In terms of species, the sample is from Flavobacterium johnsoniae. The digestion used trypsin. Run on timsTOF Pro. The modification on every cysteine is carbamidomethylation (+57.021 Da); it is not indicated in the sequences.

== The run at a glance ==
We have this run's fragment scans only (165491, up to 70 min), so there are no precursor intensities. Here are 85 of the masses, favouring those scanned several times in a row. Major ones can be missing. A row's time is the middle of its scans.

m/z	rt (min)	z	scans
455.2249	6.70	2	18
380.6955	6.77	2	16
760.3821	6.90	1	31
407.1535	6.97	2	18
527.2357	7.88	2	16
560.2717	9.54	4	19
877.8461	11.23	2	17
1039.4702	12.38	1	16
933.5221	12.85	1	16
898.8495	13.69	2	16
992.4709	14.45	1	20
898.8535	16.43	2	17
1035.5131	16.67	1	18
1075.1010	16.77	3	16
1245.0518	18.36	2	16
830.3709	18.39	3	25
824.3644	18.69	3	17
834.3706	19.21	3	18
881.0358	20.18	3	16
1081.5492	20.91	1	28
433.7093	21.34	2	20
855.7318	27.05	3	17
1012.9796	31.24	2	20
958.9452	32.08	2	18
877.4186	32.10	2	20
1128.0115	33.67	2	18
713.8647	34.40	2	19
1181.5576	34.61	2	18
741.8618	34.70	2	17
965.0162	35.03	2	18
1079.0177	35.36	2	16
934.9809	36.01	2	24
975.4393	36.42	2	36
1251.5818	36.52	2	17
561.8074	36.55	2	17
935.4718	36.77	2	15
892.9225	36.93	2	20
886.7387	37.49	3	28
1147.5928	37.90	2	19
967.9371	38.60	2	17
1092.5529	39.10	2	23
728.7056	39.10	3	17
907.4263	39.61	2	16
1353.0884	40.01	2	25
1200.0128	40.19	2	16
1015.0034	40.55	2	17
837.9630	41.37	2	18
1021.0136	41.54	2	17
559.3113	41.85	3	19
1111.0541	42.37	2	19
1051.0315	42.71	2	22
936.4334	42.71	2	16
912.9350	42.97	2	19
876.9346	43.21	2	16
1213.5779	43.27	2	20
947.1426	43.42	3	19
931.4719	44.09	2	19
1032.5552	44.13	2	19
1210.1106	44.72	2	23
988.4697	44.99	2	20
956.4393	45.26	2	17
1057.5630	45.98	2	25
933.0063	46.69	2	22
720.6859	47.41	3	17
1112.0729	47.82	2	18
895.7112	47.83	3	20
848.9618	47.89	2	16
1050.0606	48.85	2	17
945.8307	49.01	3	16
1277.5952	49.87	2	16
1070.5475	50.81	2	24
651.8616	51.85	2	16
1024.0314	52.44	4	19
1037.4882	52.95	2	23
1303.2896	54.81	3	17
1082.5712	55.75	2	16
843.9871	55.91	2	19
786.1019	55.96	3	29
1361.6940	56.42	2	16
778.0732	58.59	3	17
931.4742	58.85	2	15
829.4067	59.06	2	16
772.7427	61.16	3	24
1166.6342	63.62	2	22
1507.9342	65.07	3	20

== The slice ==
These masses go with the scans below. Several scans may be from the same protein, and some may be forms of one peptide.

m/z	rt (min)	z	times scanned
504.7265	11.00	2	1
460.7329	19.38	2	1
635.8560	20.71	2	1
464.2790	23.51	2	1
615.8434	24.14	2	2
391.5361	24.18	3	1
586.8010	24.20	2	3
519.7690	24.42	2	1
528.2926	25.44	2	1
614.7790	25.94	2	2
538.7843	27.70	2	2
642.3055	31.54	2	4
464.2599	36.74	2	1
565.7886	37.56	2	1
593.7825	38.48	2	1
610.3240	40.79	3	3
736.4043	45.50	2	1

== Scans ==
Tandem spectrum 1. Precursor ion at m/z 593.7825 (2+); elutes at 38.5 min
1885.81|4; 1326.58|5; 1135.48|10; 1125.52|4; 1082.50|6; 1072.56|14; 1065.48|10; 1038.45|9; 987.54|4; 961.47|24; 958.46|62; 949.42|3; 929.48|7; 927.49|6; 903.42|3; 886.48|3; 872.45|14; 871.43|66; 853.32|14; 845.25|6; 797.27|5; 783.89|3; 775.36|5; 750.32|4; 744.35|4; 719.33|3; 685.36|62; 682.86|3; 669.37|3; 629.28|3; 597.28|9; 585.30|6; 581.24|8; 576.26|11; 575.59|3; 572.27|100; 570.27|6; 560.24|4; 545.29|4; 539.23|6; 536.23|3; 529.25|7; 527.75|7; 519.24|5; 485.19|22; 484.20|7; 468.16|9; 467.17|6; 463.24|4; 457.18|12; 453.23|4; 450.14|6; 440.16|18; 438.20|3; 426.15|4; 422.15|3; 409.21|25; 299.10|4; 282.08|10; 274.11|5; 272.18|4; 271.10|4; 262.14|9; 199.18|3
Identified fragments:
262.14 → y2
299.10 → b3-NH3
409.21 → y3
484.20 → b4-H2O
485.19 → b4-NH3
527.75 → y8-H2O++
572.27 → y4
597.28 → b5-H2O
685.36 → y5
871.43 → y6
958.46 → y7
Shortlist:
1. NNSWLYFDK 0.99

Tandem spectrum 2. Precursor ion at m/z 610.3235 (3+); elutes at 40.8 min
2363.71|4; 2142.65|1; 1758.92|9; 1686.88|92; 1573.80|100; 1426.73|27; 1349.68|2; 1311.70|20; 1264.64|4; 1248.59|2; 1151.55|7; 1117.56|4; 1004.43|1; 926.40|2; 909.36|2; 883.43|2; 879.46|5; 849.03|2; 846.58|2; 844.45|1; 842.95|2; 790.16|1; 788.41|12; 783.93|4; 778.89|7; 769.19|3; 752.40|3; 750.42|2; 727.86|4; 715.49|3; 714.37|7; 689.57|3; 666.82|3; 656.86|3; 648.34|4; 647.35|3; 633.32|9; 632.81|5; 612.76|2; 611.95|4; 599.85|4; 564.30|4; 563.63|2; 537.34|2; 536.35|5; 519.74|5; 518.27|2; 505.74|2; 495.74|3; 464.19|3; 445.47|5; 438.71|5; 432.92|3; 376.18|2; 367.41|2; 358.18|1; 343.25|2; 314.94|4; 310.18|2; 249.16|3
Identified fragments:
310.18 → y2
536.35 → y4
647.35 → y10-H2O++
778.89 → y12-NH3++
879.46 → y14++
1311.70 → y10
1426.73 → y11
1573.80 → y12
1686.88 → y13
Shortlist:
1. AAIFDNNRDYILIYK 0.99

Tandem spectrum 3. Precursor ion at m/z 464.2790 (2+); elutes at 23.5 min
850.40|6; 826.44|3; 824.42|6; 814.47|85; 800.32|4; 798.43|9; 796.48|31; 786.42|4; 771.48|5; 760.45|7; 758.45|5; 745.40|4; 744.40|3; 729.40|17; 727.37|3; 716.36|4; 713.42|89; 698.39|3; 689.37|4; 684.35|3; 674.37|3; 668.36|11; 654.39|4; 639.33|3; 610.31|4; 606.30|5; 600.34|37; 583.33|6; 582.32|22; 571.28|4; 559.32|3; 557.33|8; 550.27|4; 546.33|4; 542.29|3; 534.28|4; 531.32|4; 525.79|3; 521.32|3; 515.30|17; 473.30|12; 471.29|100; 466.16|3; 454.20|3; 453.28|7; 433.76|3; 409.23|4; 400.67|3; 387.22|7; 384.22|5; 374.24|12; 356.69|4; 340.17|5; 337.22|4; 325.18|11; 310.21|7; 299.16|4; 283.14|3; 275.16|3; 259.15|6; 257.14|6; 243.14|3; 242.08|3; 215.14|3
Identified fragments:
310.21 → b3-H2O
374.24 → y3
453.28 → y4-H2O
471.29 → y4
600.34 → y5
713.42 → y6
814.47 → y7
Shortlist:
1. ITIEPVQK 0.99

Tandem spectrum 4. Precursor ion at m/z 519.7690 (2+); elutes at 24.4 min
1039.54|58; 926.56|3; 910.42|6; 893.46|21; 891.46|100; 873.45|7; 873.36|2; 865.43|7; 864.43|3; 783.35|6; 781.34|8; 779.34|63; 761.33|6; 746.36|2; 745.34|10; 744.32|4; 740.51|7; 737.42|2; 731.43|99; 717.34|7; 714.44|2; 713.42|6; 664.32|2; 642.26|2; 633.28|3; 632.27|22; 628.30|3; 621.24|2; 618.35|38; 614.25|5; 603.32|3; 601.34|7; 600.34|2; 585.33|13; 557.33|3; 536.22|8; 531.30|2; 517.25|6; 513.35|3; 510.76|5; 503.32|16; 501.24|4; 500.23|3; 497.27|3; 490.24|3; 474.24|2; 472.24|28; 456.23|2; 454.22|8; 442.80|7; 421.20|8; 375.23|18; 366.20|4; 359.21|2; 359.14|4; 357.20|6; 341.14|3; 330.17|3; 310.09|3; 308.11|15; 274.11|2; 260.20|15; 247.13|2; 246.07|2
Identified fragments:
260.20 → y2
308.11 → b2
375.23 → y3
421.20 → b3
472.24 → int(IDKD)
503.32 → y4
510.76 → precursor-H2O++
536.22 → b4
600.34 → y5-H2O
618.35 → y5
664.32 → b5
713.42 → y6-H2O
731.43 → y6
761.33 → b6-H2O
779.34 → b6
873.45 → y7-H2O
891.46 → y7
Shortlist:
1. FCIDKDLK 0.99

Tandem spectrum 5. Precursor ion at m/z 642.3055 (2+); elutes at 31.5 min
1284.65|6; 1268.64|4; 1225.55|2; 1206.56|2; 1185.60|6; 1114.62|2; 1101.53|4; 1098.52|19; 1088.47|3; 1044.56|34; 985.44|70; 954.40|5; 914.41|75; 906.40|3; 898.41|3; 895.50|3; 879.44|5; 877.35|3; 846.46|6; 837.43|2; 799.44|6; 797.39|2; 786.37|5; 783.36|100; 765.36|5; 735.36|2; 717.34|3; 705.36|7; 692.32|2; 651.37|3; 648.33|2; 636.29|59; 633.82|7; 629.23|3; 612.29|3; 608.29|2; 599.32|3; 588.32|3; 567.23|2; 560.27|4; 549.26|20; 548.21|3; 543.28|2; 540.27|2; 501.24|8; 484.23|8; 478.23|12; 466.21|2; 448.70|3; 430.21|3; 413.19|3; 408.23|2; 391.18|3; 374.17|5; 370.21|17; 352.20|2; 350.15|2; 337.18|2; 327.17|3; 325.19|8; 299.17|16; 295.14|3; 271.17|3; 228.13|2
Identified fragments:
228.13 → int(NL)
271.17 → a3
299.17 → b3
350.15 → int(AMF)
352.20 → b4-H2O
370.21 → b4
374.17 → y3-NH3
430.21 → int(NLAM)
448.70 → y8-H2O++
478.23 → y4
484.23 → b5-NH3
501.24 → b5
549.26 → y5
636.29 → y6
648.33 → b6
717.34 → b7-H2O
735.36 → b7
765.36 → y7-H2O
783.36 → y7
914.41 → y8
985.44 → y9
1098.52 → y10
Shortlist:
1. ANLAMFSASSER 0.99

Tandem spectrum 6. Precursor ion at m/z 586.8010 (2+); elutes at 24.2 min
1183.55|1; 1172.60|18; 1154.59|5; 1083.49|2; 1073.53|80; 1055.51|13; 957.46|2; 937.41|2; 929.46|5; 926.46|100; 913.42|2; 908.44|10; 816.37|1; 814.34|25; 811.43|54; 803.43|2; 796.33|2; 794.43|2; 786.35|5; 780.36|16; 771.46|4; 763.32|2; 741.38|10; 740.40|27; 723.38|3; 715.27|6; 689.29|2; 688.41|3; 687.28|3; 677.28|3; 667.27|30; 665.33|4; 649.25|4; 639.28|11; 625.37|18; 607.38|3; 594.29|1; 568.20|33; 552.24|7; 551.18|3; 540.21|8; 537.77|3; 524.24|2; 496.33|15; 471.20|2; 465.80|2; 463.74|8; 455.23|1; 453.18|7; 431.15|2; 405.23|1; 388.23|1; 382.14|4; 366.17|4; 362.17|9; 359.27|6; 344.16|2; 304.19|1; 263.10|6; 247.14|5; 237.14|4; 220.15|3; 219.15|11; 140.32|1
Identified fragments:
219.15 → a2
237.14 → int(HV)
247.14 → b2
304.19 → y5-H2O++
344.16 → b3-H2O
359.27 → y3
362.17 → b3
382.14 → int(DEH)
431.15 → int(DADE)
455.23 → y8-NH3++
463.74 → y8++
496.33 → y4
625.37 → y5
677.28 → b6
723.38 → y6-NH3
740.40 → y6
786.35 → a7
796.33 → b7-H2O
811.43 → y7
814.34 → b7
908.44 → y8-H2O
913.42 → b8
926.46 → y8
1055.51 → y9-H2O
1073.53 → y9
1172.60 → precursor
Shortlist:
1. VFDADEHVLK 0.99

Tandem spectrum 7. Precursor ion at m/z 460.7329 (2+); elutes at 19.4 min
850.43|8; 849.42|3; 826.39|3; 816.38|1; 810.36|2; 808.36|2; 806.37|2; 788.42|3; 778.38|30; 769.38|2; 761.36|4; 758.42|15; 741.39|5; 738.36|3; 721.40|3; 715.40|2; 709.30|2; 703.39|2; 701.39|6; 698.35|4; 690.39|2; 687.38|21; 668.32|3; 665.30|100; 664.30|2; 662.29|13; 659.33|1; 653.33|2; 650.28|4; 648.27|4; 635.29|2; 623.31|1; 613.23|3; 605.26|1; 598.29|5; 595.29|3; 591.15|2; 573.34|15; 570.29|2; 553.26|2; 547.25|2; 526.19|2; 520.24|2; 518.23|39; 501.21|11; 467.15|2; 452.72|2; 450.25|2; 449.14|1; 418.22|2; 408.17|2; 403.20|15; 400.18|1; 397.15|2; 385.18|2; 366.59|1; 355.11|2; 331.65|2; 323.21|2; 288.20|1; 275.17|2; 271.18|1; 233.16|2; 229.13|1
Relative to scan 2, this peptide measures about 908.50 Da lighter. Moved by the same mass: that scan's y10 to 403.20 (y3 here), y11 to 518.23 (y4 here), y12 to 665.30 (y5 here), y13 to 778.38 (y6 here).
Identified fragments:
403.20 → y3
518.23 → y4
648.27 → y5-NH3
665.30 → y5
761.36 → y6-NH3
778.38 → y6
849.42 → y7
Shortlist:
1. AAIFDNNR 0.99

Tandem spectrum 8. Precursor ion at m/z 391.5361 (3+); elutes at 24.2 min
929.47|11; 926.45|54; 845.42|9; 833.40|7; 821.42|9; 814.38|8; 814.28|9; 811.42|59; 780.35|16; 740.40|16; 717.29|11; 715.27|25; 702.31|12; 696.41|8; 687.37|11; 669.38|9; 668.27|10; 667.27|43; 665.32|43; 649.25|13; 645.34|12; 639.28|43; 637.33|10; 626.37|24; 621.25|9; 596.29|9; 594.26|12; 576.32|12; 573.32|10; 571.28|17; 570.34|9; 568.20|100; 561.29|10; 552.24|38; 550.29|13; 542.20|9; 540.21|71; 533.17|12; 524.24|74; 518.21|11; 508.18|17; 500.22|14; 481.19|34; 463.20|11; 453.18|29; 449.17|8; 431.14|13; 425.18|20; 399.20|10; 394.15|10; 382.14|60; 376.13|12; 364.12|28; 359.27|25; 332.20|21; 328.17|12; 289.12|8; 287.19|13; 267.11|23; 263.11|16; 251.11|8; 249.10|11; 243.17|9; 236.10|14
Same neutral mass as scan 6, at another charge and at about the same time. Shared peaks include that scan's y3, y6, y7 and y8.
Identified fragments:
243.17 → y2-NH3
359.27 → y3
740.40 → y6
811.42 → y7
926.45 → y8
Shortlist:
1. VFDADEHVLK 0.90

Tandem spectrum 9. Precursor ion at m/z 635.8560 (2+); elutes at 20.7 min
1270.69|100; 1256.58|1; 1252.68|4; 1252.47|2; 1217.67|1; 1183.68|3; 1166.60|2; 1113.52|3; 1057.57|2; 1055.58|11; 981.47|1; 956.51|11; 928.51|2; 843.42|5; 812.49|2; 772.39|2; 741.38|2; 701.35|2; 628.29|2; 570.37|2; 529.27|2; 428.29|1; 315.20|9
Identified fragments:
315.20 → y3
428.29 → y4
570.37 → y6
701.35 → b7
772.39 → b8
812.49 → y8
843.42 → b9
928.51 → a10
956.51 → b10
1055.58 → y11
1183.68 → y12
Shortlist:
1. SKGGEELAAIPAK 0.99

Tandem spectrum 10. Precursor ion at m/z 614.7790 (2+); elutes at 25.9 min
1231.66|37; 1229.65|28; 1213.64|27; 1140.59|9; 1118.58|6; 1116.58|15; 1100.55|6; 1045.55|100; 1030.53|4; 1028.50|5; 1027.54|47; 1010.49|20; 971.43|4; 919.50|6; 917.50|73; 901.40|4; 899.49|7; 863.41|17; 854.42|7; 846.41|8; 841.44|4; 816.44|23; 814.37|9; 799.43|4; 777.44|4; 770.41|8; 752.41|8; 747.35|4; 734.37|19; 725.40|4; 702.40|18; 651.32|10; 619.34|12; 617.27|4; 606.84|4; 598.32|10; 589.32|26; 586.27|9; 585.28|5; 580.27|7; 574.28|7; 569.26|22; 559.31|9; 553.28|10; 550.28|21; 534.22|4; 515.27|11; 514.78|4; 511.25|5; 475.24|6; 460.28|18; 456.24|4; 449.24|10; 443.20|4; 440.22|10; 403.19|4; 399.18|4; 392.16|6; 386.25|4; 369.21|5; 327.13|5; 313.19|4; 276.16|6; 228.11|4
Identified fragments:
449.24 → y4
619.34 → y6
734.37 → y7
863.41 → y8
1010.49 → y9
Shortlist:
1. SMFEDGISSQK 0.90
Probably co-isolated: LAQTNLEIAEK [z=2] - y2 276.16, b3 313.19, y4 460.28, y5 589.32, b7 770.41, y8 917.50, y9 1045.55

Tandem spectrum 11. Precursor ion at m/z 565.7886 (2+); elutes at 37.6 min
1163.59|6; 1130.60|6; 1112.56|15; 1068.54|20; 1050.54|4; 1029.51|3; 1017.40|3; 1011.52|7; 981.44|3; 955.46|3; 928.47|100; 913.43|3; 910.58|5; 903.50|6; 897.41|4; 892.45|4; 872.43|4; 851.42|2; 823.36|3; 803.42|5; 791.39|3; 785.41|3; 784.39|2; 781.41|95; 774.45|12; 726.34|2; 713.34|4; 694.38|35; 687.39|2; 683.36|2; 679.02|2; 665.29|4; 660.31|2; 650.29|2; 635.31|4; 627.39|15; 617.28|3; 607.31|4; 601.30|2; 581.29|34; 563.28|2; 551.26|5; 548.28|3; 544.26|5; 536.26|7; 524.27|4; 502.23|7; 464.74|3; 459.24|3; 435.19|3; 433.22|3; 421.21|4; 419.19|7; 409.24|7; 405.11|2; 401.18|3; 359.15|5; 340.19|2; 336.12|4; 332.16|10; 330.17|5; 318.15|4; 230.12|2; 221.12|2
Identified fragments:
332.16 → b3-H2O
336.12 → int(GDY)
409.24 → y3
419.19 → b4-H2O
435.19 → int(GDYV)
464.74 → y8++
524.27 → y4
563.28 → y5-H2O
581.29 → y5
607.31 → b6
694.38 → y6
781.41 → y7
928.47 → y8
1011.52 → y9-H2O
Shortlist:
1. TTFSLGDYVK 0.99

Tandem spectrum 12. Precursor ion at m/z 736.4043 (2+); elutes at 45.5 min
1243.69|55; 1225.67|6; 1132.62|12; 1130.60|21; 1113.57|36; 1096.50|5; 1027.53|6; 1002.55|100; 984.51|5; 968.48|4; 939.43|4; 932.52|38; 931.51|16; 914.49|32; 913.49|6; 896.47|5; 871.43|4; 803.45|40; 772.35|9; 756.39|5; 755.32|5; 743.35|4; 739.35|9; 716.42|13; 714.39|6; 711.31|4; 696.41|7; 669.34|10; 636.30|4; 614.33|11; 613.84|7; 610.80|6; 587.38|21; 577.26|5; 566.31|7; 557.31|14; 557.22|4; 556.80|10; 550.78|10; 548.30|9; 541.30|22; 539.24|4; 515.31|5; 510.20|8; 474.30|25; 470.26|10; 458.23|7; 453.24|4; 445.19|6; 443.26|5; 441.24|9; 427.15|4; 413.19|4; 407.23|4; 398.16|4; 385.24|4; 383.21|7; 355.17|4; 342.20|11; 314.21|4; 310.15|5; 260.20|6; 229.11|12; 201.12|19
Identified fragments:
201.12 → a2
260.20 → y2
314.21 → a3
342.20 → b3
441.24 → int(LQAQ)
445.19 → int(SELD)
453.24 → b4-NH3
470.26 → b4
474.30 → y4
541.30 → b5
556.80 → y10-H2O++
587.38 → y5
613.84 → y11-NH3++
716.42 → y6
739.35 → b7-NH3
756.39 → b7
803.45 → y7
913.49 → y8-H2O
914.49 → y8-NH3
931.51 → y8
1002.55 → y9
1096.50 → b10-NH3
1113.57 → y10-NH3
1130.60 → y10
1225.67 → y11-H2O
1243.69 → y11
Shortlist:
1. DLLQAQSELDVLK 0.99

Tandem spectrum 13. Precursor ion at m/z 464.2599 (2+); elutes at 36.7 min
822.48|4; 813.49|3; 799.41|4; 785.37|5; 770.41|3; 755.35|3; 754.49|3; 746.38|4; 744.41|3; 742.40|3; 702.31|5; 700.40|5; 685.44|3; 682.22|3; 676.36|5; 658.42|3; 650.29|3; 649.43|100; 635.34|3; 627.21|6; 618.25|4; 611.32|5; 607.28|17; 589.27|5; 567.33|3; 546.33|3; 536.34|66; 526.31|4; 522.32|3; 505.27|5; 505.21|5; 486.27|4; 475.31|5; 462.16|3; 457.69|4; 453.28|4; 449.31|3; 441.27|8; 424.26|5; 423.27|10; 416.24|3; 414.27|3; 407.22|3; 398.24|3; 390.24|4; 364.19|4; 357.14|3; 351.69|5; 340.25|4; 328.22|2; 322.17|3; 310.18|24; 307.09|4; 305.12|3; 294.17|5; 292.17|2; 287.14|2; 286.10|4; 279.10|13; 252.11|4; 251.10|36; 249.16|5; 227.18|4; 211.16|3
Identified fragments:
227.18 → int(IL)
251.10 → a2
279.10 → b2
292.17 → y2-H2O
310.18 → y2
364.19 → a3
390.24 → int(YIL)
398.24 → y6-NH3++
423.27 → y3
505.27 → b4
536.34 → y4
649.43 → y5
Shortlist:
1. DYILIYK 0.98

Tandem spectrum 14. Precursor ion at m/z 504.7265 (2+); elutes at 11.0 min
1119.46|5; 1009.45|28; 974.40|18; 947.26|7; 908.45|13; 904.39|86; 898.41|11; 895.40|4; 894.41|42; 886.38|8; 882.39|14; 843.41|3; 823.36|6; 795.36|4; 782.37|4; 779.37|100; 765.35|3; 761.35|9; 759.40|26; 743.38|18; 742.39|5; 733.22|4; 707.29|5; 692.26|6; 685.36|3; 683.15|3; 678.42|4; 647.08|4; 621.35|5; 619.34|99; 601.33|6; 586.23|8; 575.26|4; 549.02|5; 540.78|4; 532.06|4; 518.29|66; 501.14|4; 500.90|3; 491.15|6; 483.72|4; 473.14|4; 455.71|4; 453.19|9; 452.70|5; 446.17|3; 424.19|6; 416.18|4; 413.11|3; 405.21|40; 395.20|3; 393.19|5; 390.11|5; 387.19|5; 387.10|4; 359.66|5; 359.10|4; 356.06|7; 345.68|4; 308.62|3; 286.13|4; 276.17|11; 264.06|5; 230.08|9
Identified fragments:
230.08 → b2
276.17 → y2
390.11 → b3
405.21 → y3
473.14 → b4-H2O
491.15 → b4
518.29 → y4
586.23 → b5-H2O
601.33 → y5-H2O
619.34 → y5
761.35 → y6-H2O
779.37 → y6
894.41 → y7
Shortlist:
1. NDCTIETR 0.99

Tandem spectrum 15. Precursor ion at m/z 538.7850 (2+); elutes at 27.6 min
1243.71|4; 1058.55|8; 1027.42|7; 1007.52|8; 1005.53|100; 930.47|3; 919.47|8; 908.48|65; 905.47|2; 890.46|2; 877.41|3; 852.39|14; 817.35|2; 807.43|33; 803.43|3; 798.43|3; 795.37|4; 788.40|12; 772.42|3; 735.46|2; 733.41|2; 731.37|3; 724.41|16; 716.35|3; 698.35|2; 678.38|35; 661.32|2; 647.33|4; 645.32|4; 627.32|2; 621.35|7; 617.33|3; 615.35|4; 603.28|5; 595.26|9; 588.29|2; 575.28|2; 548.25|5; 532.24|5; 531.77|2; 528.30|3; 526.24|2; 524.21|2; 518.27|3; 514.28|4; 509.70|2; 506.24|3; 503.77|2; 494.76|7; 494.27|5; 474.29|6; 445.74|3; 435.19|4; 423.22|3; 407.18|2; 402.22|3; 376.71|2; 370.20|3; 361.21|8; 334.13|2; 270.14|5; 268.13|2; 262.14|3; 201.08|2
Identified fragments:
262.14 → y2
270.14 → b3
361.21 → y3
435.19 → int(TEGF)
445.74 → y8-H2O++
474.29 → y4
494.27 → y9-H2O++
494.76 → y9-NH3++
575.28 → a6
603.28 → b6
621.35 → y5
645.32 → int(PTEGFI)
678.38 → y6
698.35 → b7-H2O
716.35 → b7
807.43 → y7
890.46 → y8-H2O
908.48 → y8
930.47 → b9
1005.53 → y9
Shortlist:
1. APTEGFIVDK 0.99

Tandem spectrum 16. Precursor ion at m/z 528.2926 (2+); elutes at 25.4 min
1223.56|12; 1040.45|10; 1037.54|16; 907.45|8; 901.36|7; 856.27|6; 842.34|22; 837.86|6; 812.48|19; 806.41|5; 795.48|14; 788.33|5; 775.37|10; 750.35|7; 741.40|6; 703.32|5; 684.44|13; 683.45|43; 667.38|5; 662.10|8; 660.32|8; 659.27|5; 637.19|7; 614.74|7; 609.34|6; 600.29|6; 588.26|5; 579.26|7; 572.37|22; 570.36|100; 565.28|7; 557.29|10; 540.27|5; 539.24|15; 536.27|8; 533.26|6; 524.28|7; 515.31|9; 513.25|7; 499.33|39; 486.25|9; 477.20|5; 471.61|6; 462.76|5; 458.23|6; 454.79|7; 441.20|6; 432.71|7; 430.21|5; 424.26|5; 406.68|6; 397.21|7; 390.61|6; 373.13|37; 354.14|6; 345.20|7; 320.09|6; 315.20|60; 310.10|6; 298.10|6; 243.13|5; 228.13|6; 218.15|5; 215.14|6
Against scan 9, the neutral mass is about 215.13 Da lighter. Recurring here: that scan's y3, y6 and y8.
Identified fragments:
218.15 → y2
243.13 → int(EL)
315.20 → y3
462.76 → y9-NH3++
499.33 → y5
539.24 → b6-H2O
570.36 → y6
683.45 → y7
795.48 → y8-NH3
812.48 → y8
Shortlist:
1. GGEELAAIPAK 0.99

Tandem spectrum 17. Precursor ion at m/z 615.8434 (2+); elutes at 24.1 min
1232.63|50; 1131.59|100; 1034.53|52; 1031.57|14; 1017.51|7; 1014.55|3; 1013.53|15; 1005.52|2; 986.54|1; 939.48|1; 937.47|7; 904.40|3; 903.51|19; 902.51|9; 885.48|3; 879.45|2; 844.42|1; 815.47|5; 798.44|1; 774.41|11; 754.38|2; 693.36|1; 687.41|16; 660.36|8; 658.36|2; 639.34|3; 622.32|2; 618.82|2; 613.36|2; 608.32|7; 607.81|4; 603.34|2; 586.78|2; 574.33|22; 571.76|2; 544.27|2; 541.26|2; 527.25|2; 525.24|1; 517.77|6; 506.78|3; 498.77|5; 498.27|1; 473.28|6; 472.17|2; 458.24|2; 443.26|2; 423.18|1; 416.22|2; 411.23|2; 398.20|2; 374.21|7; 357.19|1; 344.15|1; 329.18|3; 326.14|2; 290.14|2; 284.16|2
Identified fragments:
329.18 → b3
357.19 → y3-NH3
374.21 → y3
398.20 → b4-H2O
473.28 → y4
506.78 → y9-H2O++
527.25 → b5-NH3
544.27 → b5
574.33 → y5
639.34 → b6-H2O
687.41 → y6
815.47 → y7
885.48 → y8-NH3
902.51 → y8
1013.53 → y9-NH3
Shortlist:
1. SLQSQITVAQR 0.99
Probably co-isolated: TPPYNGTLVDR [z=2] - y7 774.41, b8 844.42, y8 937.47, y9 1034.53

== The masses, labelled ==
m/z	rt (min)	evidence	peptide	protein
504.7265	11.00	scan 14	NDCTIETR	Efflux transporter, RND family, MFP subunit (A5FBX5)
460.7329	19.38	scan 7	AAIFDNNR	Efflux transporter, RND family, MFP subunit (A5FBX5)
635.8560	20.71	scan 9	SKGGEELAAIPAK	Efflux transporter, RND family, MFP subunit (A5FBX5)
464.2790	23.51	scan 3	ITIEPVQK	Efflux transporter, RND family, MFP subunit (A5FBX5)
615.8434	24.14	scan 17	SLQSQITVAQR	Efflux transporter, RND family, MFP subunit (A5FBX5)
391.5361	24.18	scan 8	VFDADEHVLK	Efflux transporter, RND family, MFP subunit (A5FBX5)
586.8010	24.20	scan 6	VFDADEHVLK	Efflux transporter, RND family, MFP subunit (A5FBX5)
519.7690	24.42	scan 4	FCIDKDLK	Efflux transporter, RND family, MFP subunit (A5FBX5)
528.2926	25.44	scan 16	GGEELAAIPAK	Efflux transporter, RND family, MFP subunit (A5FBX5)
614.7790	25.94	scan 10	SMFEDGISSQK	Efflux transporter, RND family, MFP subunit (A5FBX5)
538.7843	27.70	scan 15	APTEGFIVDK	Efflux transporter, RND family, MFP subunit (A5FBX5)
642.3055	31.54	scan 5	ANLAMFSASSER	Efflux transporter, RND family, MFP subunit (A5FBX5)
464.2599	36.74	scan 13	DYILIYK	Efflux transporter, RND family, MFP subunit (A5FBX5)
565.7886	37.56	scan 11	TTFSLGDYVK	Efflux transporter, RND family, MFP subunit (A5FBX5)
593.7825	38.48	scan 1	NNSWLYFDK	Efflux transporter, RND family, MFP subunit (A5FBX5)
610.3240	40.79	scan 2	AAIFDNNRDYILIYK	Efflux transporter, RND family, MFP subunit (A5FBX5)
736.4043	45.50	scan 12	DLLQAQSELDVLK	Efflux transporter, RND family, MFP subunit (A5FBX5)

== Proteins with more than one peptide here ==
- Scans 1, 2, 3, 4, 5, 6, 7, 8, 9, 10, 11, 12, 13, 14, 15, 16 and 17: 16 peptides of Efflux transporter, RND family, MFP subunit (Fjoh_4294, A5FBX5). These scans cover residues 31-38, 41-48, 82-91, 113-123, 130-153, 161-172, 179-188, 254-263, 288-323 and 331-339 of its 361 residues.